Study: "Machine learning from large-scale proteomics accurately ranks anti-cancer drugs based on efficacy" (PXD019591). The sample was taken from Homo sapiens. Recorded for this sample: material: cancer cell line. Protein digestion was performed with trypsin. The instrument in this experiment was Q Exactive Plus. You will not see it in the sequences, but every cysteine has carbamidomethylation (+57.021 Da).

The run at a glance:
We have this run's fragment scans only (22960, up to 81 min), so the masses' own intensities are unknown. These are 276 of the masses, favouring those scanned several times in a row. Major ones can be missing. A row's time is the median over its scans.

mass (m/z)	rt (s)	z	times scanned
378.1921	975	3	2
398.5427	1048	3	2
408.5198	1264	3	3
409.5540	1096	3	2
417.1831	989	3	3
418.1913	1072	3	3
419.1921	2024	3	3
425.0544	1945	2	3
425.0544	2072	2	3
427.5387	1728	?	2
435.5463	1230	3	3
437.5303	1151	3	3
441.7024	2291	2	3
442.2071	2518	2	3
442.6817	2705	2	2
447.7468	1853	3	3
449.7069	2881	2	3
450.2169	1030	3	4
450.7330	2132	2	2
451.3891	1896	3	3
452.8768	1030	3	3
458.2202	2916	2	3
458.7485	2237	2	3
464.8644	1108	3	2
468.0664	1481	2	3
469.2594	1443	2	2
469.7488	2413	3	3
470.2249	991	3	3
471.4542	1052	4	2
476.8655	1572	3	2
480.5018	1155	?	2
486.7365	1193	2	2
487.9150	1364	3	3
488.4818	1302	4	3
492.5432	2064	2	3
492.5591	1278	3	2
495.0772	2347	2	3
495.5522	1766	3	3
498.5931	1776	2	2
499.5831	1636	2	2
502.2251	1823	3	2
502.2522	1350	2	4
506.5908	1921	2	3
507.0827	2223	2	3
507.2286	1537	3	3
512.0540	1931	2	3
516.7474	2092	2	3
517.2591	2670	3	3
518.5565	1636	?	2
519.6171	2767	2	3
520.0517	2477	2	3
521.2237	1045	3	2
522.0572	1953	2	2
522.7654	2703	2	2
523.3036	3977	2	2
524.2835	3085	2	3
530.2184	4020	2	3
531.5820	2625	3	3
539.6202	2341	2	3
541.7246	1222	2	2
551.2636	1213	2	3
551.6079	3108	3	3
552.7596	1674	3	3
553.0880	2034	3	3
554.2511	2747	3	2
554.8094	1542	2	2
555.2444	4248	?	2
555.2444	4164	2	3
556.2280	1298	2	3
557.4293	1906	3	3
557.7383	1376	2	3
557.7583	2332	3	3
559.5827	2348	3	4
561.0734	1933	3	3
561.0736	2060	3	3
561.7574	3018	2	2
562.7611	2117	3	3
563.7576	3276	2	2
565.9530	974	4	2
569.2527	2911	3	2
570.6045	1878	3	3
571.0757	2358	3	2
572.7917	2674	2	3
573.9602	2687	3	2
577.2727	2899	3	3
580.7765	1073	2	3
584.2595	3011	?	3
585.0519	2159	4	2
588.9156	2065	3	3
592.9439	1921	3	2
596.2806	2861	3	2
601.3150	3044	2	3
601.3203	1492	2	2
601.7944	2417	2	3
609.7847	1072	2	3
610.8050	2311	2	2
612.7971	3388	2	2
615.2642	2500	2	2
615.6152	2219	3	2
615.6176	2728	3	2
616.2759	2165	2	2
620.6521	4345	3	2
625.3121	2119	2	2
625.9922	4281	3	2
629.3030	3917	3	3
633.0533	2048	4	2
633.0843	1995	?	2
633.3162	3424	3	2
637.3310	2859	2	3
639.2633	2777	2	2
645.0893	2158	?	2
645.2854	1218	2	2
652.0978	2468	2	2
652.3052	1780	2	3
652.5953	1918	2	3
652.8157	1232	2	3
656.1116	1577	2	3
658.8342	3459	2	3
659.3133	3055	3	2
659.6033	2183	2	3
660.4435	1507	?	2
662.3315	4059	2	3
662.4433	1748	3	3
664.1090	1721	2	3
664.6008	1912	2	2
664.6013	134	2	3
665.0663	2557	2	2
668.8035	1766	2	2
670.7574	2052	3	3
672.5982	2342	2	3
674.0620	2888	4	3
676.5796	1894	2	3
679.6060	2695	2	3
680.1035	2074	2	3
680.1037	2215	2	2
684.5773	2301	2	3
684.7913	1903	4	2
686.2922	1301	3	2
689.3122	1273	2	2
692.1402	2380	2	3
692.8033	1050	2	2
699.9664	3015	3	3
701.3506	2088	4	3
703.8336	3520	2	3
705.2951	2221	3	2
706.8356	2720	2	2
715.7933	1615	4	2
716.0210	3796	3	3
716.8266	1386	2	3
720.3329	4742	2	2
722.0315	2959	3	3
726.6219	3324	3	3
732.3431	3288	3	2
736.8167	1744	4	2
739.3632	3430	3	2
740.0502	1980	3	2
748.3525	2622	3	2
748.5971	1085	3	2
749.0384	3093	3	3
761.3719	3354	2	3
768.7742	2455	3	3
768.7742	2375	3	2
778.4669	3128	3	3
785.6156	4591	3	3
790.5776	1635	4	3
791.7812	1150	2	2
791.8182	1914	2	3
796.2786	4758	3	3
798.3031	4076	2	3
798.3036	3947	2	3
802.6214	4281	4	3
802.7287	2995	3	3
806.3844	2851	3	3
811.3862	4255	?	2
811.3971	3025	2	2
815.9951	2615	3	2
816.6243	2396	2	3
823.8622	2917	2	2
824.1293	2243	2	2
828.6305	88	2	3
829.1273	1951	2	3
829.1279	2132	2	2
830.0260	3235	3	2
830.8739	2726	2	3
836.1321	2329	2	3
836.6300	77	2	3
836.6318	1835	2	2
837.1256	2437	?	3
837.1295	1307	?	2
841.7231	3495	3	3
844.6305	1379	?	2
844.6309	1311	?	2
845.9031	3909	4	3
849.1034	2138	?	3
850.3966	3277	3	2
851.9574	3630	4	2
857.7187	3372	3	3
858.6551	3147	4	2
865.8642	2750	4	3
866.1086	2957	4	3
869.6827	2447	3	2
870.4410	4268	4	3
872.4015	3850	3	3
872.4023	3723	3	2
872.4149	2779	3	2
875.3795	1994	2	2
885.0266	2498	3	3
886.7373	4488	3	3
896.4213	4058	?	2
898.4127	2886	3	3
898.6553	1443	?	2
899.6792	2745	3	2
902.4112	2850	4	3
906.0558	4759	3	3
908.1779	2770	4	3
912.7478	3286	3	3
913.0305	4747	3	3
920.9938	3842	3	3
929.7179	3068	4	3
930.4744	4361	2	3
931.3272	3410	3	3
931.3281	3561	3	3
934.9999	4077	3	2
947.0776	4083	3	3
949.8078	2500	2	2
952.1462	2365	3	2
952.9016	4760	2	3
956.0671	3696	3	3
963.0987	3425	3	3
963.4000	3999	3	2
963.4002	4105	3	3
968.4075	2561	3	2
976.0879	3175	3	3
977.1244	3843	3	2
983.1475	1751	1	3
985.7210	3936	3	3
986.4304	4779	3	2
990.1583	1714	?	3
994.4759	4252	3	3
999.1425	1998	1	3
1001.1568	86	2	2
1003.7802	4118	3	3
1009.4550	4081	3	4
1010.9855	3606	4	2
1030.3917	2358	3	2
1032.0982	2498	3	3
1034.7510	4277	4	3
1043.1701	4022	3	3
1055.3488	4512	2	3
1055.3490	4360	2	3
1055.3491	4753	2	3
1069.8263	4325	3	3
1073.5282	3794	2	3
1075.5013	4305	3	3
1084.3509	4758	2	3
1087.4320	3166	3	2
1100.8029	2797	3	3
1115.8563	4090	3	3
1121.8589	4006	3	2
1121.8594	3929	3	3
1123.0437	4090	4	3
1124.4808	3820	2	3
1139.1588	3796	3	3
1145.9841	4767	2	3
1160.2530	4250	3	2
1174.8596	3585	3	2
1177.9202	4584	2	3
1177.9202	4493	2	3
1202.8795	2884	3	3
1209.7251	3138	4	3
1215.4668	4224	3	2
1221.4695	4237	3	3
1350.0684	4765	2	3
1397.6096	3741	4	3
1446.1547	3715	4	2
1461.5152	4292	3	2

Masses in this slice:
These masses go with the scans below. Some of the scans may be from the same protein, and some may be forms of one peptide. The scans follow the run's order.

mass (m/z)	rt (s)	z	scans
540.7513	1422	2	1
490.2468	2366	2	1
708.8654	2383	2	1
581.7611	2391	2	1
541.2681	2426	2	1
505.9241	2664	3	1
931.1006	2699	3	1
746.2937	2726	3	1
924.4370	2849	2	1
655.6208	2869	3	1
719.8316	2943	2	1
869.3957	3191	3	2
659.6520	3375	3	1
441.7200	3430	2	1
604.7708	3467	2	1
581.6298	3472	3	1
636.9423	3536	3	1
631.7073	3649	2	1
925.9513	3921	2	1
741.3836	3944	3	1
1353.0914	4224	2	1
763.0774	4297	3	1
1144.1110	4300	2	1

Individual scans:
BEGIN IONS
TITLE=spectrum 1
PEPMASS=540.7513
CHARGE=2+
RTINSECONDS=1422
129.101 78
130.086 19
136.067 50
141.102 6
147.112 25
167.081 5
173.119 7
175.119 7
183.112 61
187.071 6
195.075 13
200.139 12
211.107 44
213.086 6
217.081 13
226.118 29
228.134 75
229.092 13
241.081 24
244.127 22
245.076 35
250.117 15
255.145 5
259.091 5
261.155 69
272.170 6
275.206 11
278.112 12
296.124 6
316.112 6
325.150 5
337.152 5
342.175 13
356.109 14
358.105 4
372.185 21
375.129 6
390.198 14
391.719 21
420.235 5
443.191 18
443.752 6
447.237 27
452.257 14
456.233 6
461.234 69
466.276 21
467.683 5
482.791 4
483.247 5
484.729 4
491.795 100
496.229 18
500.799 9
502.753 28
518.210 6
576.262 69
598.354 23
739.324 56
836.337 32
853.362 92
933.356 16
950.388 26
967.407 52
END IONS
Interpretation: no confident match

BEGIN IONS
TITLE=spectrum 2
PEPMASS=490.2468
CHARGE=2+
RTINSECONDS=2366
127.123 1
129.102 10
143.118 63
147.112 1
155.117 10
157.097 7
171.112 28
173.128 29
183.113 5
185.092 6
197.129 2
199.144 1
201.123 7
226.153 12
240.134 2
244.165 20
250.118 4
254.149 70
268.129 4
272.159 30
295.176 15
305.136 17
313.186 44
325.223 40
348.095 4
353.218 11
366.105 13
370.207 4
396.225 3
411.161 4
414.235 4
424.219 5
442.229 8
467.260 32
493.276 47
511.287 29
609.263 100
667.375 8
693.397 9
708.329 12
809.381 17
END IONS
Interpretation: GLTVPTS[Phospho]PK
How sure: 99%
Other candidates: none close
Source protein: Programmed cell death protein 4 (PDCD4, Q53EL6)
Identified fragments:
129.102,y1-H2O
143.118,a2
147.112,y1
171.112,b2
173.128,int. TV-CO
183.113,int. TV-H2O
197.129,int. VP
201.123,int. TV
226.153,y2-H2O
244.165,y2
254.149,b3-H2O
272.159,b3
305.136,y5++
313.186,y3-H3PO4
348.095,int. PTS[Phospho]-H2O
353.218,b4-H2O
366.105,int. PTS[Phospho]
411.161,y3
414.235,y4-H3PO4
511.287,y5-H3PO4
609.263,y5
708.329,y6
809.381,y7

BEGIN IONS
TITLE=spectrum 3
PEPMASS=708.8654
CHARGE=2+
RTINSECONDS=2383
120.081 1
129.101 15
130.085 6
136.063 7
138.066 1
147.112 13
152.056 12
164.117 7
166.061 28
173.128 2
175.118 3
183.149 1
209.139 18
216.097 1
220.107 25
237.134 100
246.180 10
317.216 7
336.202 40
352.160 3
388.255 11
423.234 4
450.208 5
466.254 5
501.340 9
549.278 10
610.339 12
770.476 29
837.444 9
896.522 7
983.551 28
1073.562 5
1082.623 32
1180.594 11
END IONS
Interpretation: VHVSGS[Phospho]PTALAAVK
How sure: 99%
Other candidates: none close
Source protein: Transcriptional regulator QRICH1 (QRICH1, Q2TAL8)
Identified fragments:
129.101,y1-H2O
130.085,y1-NH3
147.112,y1
209.139,a2
237.134,b2
246.180,y2
317.216,y3
336.202,b3
388.255,y4
423.234,b4
466.254,b10-H3PO4++
501.340,y5
549.278,b6-H3PO4
610.339,y13-H3PO4++
770.476,y8
896.522,y10-H3PO4
983.551,y11-H3PO4
1073.562,b12-H3PO4
1082.623,y12-H3PO4
1180.594,y12

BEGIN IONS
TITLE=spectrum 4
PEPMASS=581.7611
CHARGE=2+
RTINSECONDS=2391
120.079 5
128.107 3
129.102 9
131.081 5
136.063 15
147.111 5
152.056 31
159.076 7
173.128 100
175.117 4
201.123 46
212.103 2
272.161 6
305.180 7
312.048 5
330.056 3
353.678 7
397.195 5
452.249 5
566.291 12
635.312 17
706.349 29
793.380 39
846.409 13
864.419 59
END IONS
Interpretation: SLASAS[Phospho]GGFGTK
How sure: 99%
Other candidates: none close
Source protein: Enhancer of mRNA-decapping protein 4 (EDC4, Q6P2E9)
Identified fragments:
120.079,imm F
129.102,y1-H2O
131.081,int. AS-CO
147.111,y1
159.076,int. AS
173.128,a2
201.123,b2
272.161,b3
305.180,y3
353.678,y8-H3PO4++
397.195,y9-H3PO4++
452.249,y4
566.291,y6
635.312,y7-H3PO4
706.349,y8-H3PO4
793.380,y9-H3PO4
864.419,y10-H3PO4

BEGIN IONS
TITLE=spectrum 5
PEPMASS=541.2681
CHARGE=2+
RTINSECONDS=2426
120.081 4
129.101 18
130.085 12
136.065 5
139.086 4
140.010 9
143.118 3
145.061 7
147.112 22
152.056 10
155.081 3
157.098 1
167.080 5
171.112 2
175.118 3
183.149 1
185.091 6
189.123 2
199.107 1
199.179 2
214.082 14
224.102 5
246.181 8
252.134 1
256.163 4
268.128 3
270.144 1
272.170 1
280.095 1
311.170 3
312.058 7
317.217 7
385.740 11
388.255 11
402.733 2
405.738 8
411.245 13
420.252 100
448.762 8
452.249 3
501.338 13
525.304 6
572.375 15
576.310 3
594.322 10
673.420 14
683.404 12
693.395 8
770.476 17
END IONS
Against scan 3, the neutral mass is about 335.19 Da lighter. The peaks in common include scan 3's y1, y2, y3, y4, y5 and y8.
Interpretation: SGS[Phospho]PTALAAVK
How sure: 99%
Other candidates: none close
Source protein: Transcriptional regulator QRICH1 (QRICH1, Q2TAL8)
Identified fragments:
129.101,y1-H2O
130.085,y1-NH3
143.118,int. AV-CO
145.061,b2
147.112,y1
171.112,int. AV
199.107,int. PT
214.082,b3-H3PO4
246.181,y2
252.134,int. PTA-H2O
256.163,int. ALA
270.144,int. PTA
312.058,b3
317.217,y3
385.740,y8++
388.255,y4
420.252,y9-H3PO4++
448.762,y10-H3PO4++
501.338,y5
525.304,int. PTALAA
572.375,y6
673.420,y7
770.476,y8

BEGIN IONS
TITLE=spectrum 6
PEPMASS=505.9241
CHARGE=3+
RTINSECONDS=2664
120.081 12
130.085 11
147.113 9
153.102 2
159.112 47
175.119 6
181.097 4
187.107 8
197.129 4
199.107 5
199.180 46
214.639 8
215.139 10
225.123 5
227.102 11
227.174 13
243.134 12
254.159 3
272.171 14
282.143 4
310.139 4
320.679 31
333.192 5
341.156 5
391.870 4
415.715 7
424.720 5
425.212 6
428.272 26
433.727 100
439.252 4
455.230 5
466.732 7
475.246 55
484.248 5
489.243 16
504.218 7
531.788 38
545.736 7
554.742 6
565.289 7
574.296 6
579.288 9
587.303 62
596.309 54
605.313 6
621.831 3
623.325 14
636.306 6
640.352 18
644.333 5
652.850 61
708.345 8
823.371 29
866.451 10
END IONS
Interpretation: ILELT[Phospho]PEPDRPR
How sure: 99%
Other candidates: none close
Source protein: Cyclin-dependent kinase 13 (CDK13, Q14004)
Identified fragments:
175.119,y1
199.107,int. PE-CO
199.180,a2
214.639,y3++
215.139,int. LE-CO
225.123,int. LE-H2O
227.102,int. PE
227.174,b2
243.134,int. LE
254.159,y2-H2O
272.171,y2
320.679,y5++
424.720,y7-H2O++
425.212,y7-NH3++
428.272,y3
433.727,y7++
475.246,y8-H3PO4++
531.788,y9-H3PO4++
596.309,y10-H3PO4++
623.325,y5-NH3
640.352,y5
652.850,y11-H3PO4++
866.451,y7

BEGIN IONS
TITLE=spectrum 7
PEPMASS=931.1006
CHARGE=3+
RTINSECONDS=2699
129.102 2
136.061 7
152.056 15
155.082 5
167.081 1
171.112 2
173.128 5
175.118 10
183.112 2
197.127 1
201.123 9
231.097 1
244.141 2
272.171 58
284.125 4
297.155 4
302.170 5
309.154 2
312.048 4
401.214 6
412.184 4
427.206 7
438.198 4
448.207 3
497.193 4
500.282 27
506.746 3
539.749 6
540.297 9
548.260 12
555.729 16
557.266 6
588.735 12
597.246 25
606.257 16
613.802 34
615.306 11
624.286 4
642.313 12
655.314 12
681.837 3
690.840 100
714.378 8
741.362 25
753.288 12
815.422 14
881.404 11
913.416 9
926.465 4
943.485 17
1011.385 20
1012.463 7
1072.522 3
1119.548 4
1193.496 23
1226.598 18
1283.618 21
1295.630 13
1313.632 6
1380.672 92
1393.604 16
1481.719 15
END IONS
Interpretation: RSNS[Phospho]IDGSNVTVTPGPGEQTVDVEPR
How sure: 80%
Other candidates: RS[Phospho]NSIDGSNVTVTPGPGEQTVDVEPR 15%
The doubt is over which residue is modified.
Source protein: Transcriptional-regulating factor 1 (TRERF1, Q96PN7)
Identified fragments (first sequence):
155.082,int. PG
173.128,int. VT-CO
175.118,y1
183.112,int. VT-H2O
201.123,int. VT
244.141,b2
272.171,y2
284.125,int. PGE
302.170,int. TVT
309.154,int. PGPG
401.214,y3
412.184,int. PGEQ
427.206,b4-H3PO4
438.198,int. PGPGE
497.193,b9-H2O++
500.282,y4
506.746,b10-H3PO4++
555.729,b10++
557.266,b11-H3PO4++
597.246,b11-H2O++
606.257,b11++
613.802,y11++
615.306,y5
642.313,y12++
655.314,b6-H3PO4
681.837,y13-H2O++
690.840,y13++
714.378,y6
741.362,y14++
753.288,b6
815.422,y7
913.416,b9-H3PO4
943.485,y8
1011.385,b9
1072.522,y9
1193.496,b11-H2O
1226.598,y11
1283.618,y12
1313.632,b13-H3PO4
1380.672,y13
1393.604,b13-H2O
1481.719,y14

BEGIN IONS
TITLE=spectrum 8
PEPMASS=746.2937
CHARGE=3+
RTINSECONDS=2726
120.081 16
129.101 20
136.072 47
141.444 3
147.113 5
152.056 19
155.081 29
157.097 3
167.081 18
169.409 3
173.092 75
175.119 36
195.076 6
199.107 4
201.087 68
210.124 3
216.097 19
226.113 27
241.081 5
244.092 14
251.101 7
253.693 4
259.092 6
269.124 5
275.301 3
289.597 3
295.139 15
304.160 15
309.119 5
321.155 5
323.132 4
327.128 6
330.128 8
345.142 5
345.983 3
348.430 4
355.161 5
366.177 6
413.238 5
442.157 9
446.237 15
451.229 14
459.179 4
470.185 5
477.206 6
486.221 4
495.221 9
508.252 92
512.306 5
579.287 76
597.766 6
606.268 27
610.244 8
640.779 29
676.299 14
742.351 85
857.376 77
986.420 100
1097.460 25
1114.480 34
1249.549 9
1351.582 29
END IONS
Interpretation: AEENTDQAS[Phospho]PQEDYAGFER
How sure: 99%
Other candidates: none close
Source protein: Midasin (MDN1, Q9NU22)
Identified fragments:
120.081,imm F
173.092,a2
175.119,y1
201.087,b2
216.097,int. NT
241.081,int. EE-H2O
244.092,int. EN
259.092,int. EE
304.160,y2
327.128,int. ENT-H2O
330.128,b3
345.142,int. ENT
355.161,int. PQE
451.229,y3
459.179,int. NTDQ
470.185,int. PQED
508.252,y4
579.287,y5
606.268,y10++
640.779,y11-H3PO4++
676.299,y12-H3PO4++
742.351,y6
857.376,y7
986.420,y8
1097.460,y9-NH3
1114.480,y9
1351.582,y12-H3PO4

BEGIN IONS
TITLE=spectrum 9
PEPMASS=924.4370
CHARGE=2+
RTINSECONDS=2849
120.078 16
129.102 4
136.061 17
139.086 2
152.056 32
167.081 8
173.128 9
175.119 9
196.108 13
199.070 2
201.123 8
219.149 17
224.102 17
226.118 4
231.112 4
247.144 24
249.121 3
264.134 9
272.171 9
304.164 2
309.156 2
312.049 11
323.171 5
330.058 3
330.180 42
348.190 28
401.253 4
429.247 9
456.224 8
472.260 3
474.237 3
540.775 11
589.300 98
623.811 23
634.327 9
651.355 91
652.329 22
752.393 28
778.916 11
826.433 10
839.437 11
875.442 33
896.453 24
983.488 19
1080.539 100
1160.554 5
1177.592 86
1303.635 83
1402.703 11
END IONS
Interpretation: VFTVGS[Phospho]PPSGSTPPQGPR
How sure: 99%
Other candidates: none close
Source protein: Serine/threonine-protein kinase ULK1 (ULK1, O75385)
Identified fragments:
173.128,int. TV-CO
175.119,y1
201.123,int. TV
219.149,a2
226.118,int. PQ
231.112,int. FT-H2O
247.144,b2
249.121,int. FT
272.171,y2
323.171,int. PPQ
330.180,b3-H2O
348.190,b3
429.247,b4-H2O
540.775,y11++
589.300,y12++
623.811,y13-H3PO4++
634.327,y6-NH3
651.355,y6
839.437,y8
875.442,precursor-H3PO4++
896.453,y9
983.488,y10
1080.539,y11
1177.592,y12
1303.635,y14-H3PO4
1402.703,y15-H3PO4

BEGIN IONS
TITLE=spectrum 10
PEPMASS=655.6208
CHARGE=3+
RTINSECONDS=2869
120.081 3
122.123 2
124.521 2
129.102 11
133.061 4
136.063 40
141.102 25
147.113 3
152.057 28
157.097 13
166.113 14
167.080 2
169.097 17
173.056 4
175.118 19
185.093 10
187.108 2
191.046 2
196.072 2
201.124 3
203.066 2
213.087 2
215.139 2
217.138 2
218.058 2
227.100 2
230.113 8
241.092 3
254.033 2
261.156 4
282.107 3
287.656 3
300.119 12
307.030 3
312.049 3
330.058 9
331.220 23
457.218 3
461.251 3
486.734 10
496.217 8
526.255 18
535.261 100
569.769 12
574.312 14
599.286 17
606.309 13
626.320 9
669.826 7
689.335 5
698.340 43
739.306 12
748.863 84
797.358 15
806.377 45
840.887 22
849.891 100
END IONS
Interpretation: APSDTGSLS[Phospho]PPWDQDRR
How sure: 99%
Other candidates: none close
Source protein: Melanoma inhibitory activity protein 2 (MIA2, Q96PC5)
Identified fragments:
141.102,a2
157.097,int. PS-CO
166.113,y2++
167.080,int. PS-H2O
169.097,b2
175.118,y1
185.093,int. PS
201.124,int. SL
203.066,int. SD
282.107,int. PSD-H2O
287.656,y4++
300.119,int. PSD
331.220,y2
486.734,y7++
496.217,int. PPWD
526.255,y8-H2O++
535.261,y8++
569.769,y9-H3PO4++
626.320,y10-H3PO4++
669.826,y11-H3PO4++
689.335,y5
698.340,y12-H3PO4++
739.306,int. PPWDQD
748.863,y13-H3PO4++
806.377,y14-H3PO4++
849.891,y15-H3PO4++

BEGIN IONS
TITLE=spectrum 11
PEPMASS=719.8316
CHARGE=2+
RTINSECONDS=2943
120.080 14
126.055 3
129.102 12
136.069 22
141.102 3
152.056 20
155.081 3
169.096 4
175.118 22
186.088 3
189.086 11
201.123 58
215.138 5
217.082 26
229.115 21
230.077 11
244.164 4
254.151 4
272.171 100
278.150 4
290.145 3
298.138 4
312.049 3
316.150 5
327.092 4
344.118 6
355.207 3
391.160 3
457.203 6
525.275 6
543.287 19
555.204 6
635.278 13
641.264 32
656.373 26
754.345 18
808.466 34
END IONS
Interpretation: DIDNNLITST[Phospho]PR
How sure: 80%
Other candidates: none close
Source protein: CTD small phosphatase-like protein 2 (CTDSPL2, Q05D32), if the peptide is right
Identified fragments:
175.118,y1
189.086,int. TS
201.123,a2
215.138,int. IT
229.115,b2
230.077,int. DN
272.171,y2
316.150,a3
344.118,int. DNN
355.207,y3-H3PO4
457.203,int. IDNN
543.287,y5-H3PO4
555.204,b5-NH3
641.264,y5
656.373,y6-H3PO4
754.345,y6

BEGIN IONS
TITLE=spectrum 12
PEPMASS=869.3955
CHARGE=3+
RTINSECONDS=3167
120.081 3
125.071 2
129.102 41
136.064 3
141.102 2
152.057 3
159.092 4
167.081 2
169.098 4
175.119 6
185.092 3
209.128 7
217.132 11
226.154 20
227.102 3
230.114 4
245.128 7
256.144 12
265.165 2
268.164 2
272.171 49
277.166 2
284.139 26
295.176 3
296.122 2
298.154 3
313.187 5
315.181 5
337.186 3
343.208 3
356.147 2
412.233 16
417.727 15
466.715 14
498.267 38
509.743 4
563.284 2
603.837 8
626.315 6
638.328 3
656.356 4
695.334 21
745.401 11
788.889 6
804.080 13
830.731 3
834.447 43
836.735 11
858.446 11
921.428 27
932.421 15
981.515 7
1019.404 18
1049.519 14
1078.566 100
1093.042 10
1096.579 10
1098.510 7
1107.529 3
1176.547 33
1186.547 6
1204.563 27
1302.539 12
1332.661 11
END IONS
Interpretation: KPSPSES[Phospho]PEPWKPFPAVS[Phospho]PEPR
How sure: 98%
Other candidates: none close
Source protein: Chromosome alignment-maintaining phosphoprotein 1 (CHAMP1, Q96JM3)
Identified fragments:
120.081,imm F
141.102,int. PA-CO
159.092,imm W
167.081,int. PS-H2O
169.098,int. PA
175.119,y1
185.092,int. PS
209.128,b2-NH3
217.132,int. PF-CO
226.154,b2
227.102,int. PE
245.128,int. PF
256.144,int. PW-CO
268.164,int. PAV
272.171,y2
284.139,int. PW
295.176,b3-H2O
313.187,b3
315.181,int. WK
412.233,int. PWK
417.727,y8-H3PO4++
466.715,y8++
498.267,y4
509.743,b10-H3PO4++
603.837,y11-H3PO4++
626.315,b6
638.328,int. PEPWK
656.356,int. PWKPF
695.334,b7-H3PO4
745.401,y13-H3PO4++
788.889,b14-H3PO4++
834.447,y8-H3PO4
836.735,precursor-H3PO4+++
858.446,y15-H3PO4++
921.428,b9-H3PO4
932.421,y8
981.515,y9-H3PO4
1019.404,b9
1078.566,y10-H3PO4
1098.510,y19-H3PO4++
1176.547,y10
1204.563,b11-H3PO4
1302.539,b11
1332.661,b12-H3PO4

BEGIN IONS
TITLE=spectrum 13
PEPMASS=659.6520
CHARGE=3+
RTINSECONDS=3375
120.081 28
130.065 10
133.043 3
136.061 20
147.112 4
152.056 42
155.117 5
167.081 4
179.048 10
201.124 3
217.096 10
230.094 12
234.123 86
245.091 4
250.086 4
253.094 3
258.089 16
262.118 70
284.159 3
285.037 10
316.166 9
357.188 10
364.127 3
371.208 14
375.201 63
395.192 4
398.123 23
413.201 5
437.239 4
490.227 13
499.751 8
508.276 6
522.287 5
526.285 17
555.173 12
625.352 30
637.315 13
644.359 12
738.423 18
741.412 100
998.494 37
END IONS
Interpretation: SLT[Phospho]ELVQQPCPPIEASK
How sure: 50%
Other candidates: S[Phospho]LTELVQQPCPPIEASK 45%
The doubt is over which residue is modified.
Source protein: Homeobox protein cut-like 1 (CUX1, P39880)
Identified fragments (first sequence):
133.043,imm C(cam)
147.112,y1
201.124,b2
284.159,b3-H3PO4
364.127,b3-H2O
371.208,y7++
413.201,b4-H3PO4
437.239,int. PPIE
499.751,y9++
508.276,int. PPIEA
526.285,b5-H3PO4
625.352,b6-H3PO4
644.359,y6
741.412,y7
998.494,y9

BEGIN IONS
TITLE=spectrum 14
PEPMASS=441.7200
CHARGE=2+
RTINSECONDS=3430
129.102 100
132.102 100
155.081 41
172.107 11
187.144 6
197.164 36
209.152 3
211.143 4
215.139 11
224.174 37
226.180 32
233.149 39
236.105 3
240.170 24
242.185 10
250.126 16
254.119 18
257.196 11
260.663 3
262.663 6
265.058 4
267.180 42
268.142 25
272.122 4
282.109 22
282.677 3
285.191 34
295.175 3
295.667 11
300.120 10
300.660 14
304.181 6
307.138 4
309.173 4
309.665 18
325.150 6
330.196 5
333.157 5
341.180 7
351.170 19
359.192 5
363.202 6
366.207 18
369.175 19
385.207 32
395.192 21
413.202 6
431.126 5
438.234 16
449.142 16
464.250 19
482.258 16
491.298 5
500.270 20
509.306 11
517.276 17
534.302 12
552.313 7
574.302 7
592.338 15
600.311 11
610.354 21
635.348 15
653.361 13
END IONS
Interpretation: unknown

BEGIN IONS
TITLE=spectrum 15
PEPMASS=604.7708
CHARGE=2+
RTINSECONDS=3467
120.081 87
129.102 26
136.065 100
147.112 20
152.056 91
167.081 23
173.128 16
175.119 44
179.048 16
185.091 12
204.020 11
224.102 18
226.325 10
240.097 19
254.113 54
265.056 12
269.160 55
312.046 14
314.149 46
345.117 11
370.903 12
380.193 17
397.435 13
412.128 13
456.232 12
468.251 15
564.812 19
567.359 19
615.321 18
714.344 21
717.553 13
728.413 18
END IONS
Interpretation: S[Phospho]PSELFAQHI
How sure: 90%
Other candidates: SPS[Phospho]ELFAQHI 10%
The doubt is over which residue is modified.
Source protein: Thyroid hormone receptor-associated protein 3 (THRAP3, Q9Y2W1)
Identified fragments (first sequence):
120.081,imm F
167.081,b2-H3PO4
254.113,b3-H3PO4
265.056,b2
269.160,y2
380.193,y3-NH3
468.251,y4
615.321,y5
714.344,b7-H3PO4
728.413,y6

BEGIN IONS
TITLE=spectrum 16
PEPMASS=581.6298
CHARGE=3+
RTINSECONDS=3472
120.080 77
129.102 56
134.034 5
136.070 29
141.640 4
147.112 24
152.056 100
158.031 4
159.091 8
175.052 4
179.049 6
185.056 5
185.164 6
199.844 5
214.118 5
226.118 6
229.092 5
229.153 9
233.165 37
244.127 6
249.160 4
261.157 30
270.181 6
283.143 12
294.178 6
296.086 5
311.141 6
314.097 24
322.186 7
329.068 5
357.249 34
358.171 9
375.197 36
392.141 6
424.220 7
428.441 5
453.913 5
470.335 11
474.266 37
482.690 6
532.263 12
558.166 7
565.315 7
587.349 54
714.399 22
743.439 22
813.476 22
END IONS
Interpretation: FLYFEDNAGVIVNNK
How sure: 99%
Other candidates: none close
Source protein: Large ribosomal subunit protein uL14 (RPL23, P62829)
Identified fragments:
120.080,imm F
129.102,y1-H2O
147.112,y1
214.118,int. VN
229.092,int. NN
233.165,a2
244.127,y2-NH3
261.157,b2
270.181,int. GVI
294.178,y5++
358.171,y3-NH3
375.197,y3
392.141,int. FED
424.220,b3
474.266,y4
587.349,y5
743.439,y7

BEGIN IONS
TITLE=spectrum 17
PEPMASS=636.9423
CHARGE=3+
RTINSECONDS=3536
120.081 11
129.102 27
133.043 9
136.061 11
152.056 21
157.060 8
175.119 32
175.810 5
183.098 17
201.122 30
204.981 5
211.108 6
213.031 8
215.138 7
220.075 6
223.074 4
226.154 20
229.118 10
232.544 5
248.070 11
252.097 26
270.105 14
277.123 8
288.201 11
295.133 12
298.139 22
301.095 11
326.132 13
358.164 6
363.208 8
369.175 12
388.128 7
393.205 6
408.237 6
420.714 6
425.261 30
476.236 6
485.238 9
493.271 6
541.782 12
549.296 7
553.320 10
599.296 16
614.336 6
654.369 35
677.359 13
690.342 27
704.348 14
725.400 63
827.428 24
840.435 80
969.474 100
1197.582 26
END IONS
Interpretation: [Acetyl]-ASCAS[Phospho]IDIEDATQHLR
How sure: 85%
Other candidates: [Acetyl]-AS[Phospho]CASIDIEDATQHLR 10%
The doubt is over which residue is modified.
Source protein: Enhancer of mRNA-decapping protein 4 (EDC4, Q6P2E9)
Identified fragments (first sequence):
133.043,imm C(cam)
175.119,y1
201.122,int. ID-CO
220.075,int. SC-CO
229.118,int. ID
248.070,int. SC
288.201,y2
363.208,y6++
408.237,y3-NH3
420.714,y7++
425.261,y3
476.236,y8-H2O++
485.238,y8++
541.782,y9++
553.320,y4
599.296,y10++
654.369,y5
690.342,y12-H3PO4++
725.400,y6
840.435,y7
969.474,y8
1197.582,y10

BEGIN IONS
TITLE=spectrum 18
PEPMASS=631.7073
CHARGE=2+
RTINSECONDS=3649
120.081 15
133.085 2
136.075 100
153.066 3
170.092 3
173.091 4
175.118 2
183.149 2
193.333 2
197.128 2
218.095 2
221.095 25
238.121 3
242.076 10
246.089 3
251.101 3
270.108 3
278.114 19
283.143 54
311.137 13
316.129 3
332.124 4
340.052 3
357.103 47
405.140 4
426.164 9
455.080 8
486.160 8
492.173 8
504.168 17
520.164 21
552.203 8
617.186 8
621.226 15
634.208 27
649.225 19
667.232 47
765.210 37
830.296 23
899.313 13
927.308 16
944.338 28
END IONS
Interpretation: YFDS[Phospho]GDYNMA
How sure: 99%
Other candidates: none close
Source protein: Alpha-endosulfine (ENSA, O43768) (or a close relative)
Identified fragments:
120.081,imm F
136.075,imm Y
218.095,int. NM-CO
221.095,y2
246.089,int. NM
278.114,int. YN
283.143,a2
311.137,b2
340.052,int. DS[Phospho]G
426.164,b3
455.080,int. DS[Phospho]GD
552.203,b5-H3PO4
667.232,b6-H3PO4
765.210,b6
830.296,b7-H3PO4
944.338,b8-H3PO4

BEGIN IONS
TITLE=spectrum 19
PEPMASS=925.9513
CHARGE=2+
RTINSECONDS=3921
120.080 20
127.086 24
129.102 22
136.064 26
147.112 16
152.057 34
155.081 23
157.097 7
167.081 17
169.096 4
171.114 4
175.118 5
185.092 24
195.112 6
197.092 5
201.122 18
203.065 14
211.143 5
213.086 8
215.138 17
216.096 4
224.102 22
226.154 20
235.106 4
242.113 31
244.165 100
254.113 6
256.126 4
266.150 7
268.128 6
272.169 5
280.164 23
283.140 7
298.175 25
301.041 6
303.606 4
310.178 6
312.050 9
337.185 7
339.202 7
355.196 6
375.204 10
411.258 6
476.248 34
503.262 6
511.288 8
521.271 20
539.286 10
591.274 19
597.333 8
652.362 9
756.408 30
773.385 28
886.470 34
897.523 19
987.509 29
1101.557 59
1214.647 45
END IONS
Interpretation: GPSPSLLNTIS[Phospho]LDTMPK
How sure: 98%
Other candidates: none close
Source protein: Microtubule-associated serine/threonine-protein kinase 3 (MAST3, O60307)
Identified fragments:
127.086,a2
129.102,y1-H2O
147.112,y1
155.081,b2
157.097,int. PS-CO
167.081,int. PS-H2O
185.092,int. PS
201.122,int. SL
215.138,int. TI
216.096,int. NT
224.102,b3-H2O
226.154,y2-H2O
242.113,b3
244.165,y2
280.164,int. PSL-H2O
298.175,int. PSL
375.204,y3
411.258,int. PSLL
476.248,y4
511.288,a6
521.271,b6-H2O
539.286,b6
591.274,y5
652.362,b7
756.408,y14-H3PO4++
773.385,y7-H3PO4
886.470,y8-H3PO4
987.509,y9-H3PO4
1101.557,y10-H3PO4
1214.647,y11-H3PO4

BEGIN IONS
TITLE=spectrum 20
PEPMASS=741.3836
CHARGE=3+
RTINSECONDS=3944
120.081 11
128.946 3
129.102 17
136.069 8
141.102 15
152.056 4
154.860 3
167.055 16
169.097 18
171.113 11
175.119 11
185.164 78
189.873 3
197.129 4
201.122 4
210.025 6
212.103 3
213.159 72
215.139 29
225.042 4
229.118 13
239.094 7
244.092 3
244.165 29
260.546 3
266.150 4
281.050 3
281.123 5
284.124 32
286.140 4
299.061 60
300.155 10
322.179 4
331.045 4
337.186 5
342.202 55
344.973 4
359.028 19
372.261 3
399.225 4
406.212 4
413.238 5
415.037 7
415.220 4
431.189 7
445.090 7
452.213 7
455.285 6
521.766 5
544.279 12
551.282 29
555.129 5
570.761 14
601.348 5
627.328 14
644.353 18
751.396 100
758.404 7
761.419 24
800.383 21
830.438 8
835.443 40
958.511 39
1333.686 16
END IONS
Interpretation: IVELPAPADFLSLS[Phospho]SETKPK
How sure: 45%
Other candidates: IVELPAPADFLSLSS[Phospho]ETKPK 40%; IVELPAPADFLS[Phospho]LSSETKPK 5%
The doubt is over which residue is modified.
Source protein: Enhancer of mRNA-decapping protein 4 (EDC4, Q6P2E9)
Identified fragments (first sequence):
120.081,imm F
129.102,y1-H2O
141.102,int. PA-CO
169.097,int. PA
185.164,a2
201.122,int. LS
213.159,b2
229.118,int. VE
244.165,y2
266.150,int. PAP
284.124,int. PAD
337.186,int. PAPA
342.202,b3
372.261,y3
431.189,int. PADF
452.213,int. PAPAD
455.285,b4
544.279,int. PADFL
751.396,y14-H3PO4++
758.404,y7-H3PO4
800.383,y14++
835.443,y16-H3PO4++
958.511,y9-H3PO4
1333.686,y12-H3PO4

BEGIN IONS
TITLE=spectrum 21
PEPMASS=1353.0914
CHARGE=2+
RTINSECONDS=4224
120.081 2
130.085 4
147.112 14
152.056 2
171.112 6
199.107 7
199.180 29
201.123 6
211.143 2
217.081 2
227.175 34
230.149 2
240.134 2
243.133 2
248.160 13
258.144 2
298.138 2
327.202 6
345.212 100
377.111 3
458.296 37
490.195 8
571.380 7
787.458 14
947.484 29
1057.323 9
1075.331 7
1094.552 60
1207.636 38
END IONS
Interpretation: IIVTDS[Phospho]DDDDDDVIFCSEILPTK
How sure: 55%
Other candidates: IIVT[Phospho]DSDDDDDDVIFCSEILPTK 35%
The doubt is over which residue is modified.
Source protein: Transcriptional regulator Kaiso (ZBTB33, Q86T24)
Identified fragments (first sequence):
120.081,imm F
130.085,y1-NH3
147.112,y1
171.112,int. PT-CO
199.107,int. PT
199.180,a2
201.123,int. VT
211.143,int. LP
217.081,int. TD
227.175,b2
230.149,y2-H2O
243.133,int. EI
248.160,y2
327.202,y3-H2O
345.212,y3
377.111,int. CSE
458.296,y4
490.195,int. CSEI
571.380,y5
787.458,y7
947.484,y8
1094.552,y9
1207.636,y10

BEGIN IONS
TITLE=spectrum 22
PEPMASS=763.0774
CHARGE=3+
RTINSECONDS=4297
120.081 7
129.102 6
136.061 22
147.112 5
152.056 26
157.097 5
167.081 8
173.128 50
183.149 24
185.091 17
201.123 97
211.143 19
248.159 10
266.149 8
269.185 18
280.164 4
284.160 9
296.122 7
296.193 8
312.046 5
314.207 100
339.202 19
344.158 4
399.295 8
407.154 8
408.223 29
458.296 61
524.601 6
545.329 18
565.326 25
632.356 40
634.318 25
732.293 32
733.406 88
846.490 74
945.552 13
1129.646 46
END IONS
Interpretation: SLLLPIQS[Phospho]PEPSVITSSPLTK
How sure: 99%
Other candidates: none close
Source protein: mRNA-decapping enzyme 1B (DCP1B, Q8IZD4)
Identified fragments:
129.102,y1-H2O
147.112,y1
157.097,int. PS-CO
167.081,int. PS-H2O
173.128,a2
183.149,int. LP-CO
185.091,int. PS
201.123,b2
211.143,int. LP
248.159,y2
266.149,int. PSV-H2O
284.160,int. PSV
296.193,b3-H2O
314.207,b3
339.202,int. PIQ
458.296,y4
545.329,y5
565.326,y11++
632.356,y6
732.293,int. PIQS[Phospho]PE
733.406,y7
846.490,y8
945.552,y9
1129.646,y11

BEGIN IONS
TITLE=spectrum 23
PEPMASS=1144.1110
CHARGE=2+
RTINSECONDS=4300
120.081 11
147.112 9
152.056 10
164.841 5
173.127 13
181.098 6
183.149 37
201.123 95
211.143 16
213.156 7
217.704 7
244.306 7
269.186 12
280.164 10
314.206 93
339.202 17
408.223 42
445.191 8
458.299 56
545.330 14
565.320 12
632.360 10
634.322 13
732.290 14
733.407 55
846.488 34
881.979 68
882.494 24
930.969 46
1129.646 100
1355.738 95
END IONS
The same neutral mass as scan 22, at another charge and at about the same time. Recurring here: that scan's y1, y4, y5, y6, y7, y8, y11 and y11++.
Interpretation: SLLLPIQS[Phospho]PEPSVITSSPLTK
How sure: 99%
Other candidates: none close
Source protein: mRNA-decapping enzyme 1B (DCP1B, Q8IZD4)
Identified fragments:
147.112,y1
173.127,a2
183.149,int. LP-CO
201.123,b2
211.143,int. LP
314.206,b3
339.202,int. PIQ
458.299,y4
545.330,y5
565.320,y11++
632.360,y6
732.290,int. PIQS[Phospho]PE
733.407,y7
846.488,y8
881.979,y17-H3PO4++
930.969,y17++
1129.646,y11
1355.738,y13

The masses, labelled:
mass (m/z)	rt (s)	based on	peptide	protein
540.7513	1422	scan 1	unassigned	-
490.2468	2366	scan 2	GLTVPTS[Phospho]PK	PDCD4
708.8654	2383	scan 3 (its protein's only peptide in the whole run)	VHVSGS[Phospho]PTALAAVK	QRICH1 (rests on one peptide)
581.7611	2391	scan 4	SLASAS[Phospho]GGFGTK	EDC4
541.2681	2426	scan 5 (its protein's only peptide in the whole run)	SGS[Phospho]PTALAAVK	QRICH1 (rests on one peptide)
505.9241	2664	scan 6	ILELT[Phospho]PEPDRPR	CDK13
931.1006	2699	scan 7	RSNS[Phospho]IDGSNVTVTPGPGEQTVDVEPR (site uncertain)	TRERF1
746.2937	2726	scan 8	AEENTDQAS[Phospho]PQEDYAGFER	MDN1
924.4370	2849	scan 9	VFTVGS[Phospho]PPSGSTPPQGPR	ULK1
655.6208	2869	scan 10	APSDTGSLS[Phospho]PPWDQDRR	MIA2
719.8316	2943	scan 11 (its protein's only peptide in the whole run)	DIDNNLITST[Phospho]PR (uncertain)	CTDSPL2, if the peptide is right (rests on one peptide)
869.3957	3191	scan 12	KPSPSES[Phospho]PEPWKPFPAVS[Phospho]PEPR	CHAMP1
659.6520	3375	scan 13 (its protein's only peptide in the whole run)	SLT[Phospho]ELVQQPCPPIEASK (site uncertain)	CUX1 (rests on one peptide)
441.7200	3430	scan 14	unassigned	-
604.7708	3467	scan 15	S[Phospho]PSELFAQHI (site uncertain)	THRAP3
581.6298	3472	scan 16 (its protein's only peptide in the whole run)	FLYFEDNAGVIVNNK	RPL23 (rests on one peptide)
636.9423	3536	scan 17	[Acetyl]-ASCAS[Phospho]IDIEDATQHLR (site uncertain)	EDC4
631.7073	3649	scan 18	YFDS[Phospho]GDYNMA	ENSA (or a close relative)
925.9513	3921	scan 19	GPSPSLLNTIS[Phospho]LDTMPK	MAST3
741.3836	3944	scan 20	IVELPAPADFLSLS[Phospho]SETKPK (site uncertain)	EDC4
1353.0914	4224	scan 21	IIVTDS[Phospho]DDDDDDVIFCSEILPTK (site uncertain)	ZBTB33
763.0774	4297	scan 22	SLLLPIQS[Phospho]PEPSVITSSPLTK	DCP1B
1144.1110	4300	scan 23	SLLLPIQS[Phospho]PEPSVITSSPLTK	DCP1B

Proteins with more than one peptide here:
- Scans 3 and 5: 2 peptides of Transcriptional regulator QRICH1 (QRICH1, Q2TAL8). These scans cover residues 340-353 of its 776 residues.
- Scans 4, 17 and 20: 3 peptides of Enhancer of mRNA-decapping protein 4 (EDC4, Q6P2E9). These scans cover residues 2-17, 572-591 and 887-898 of its 1401 residues.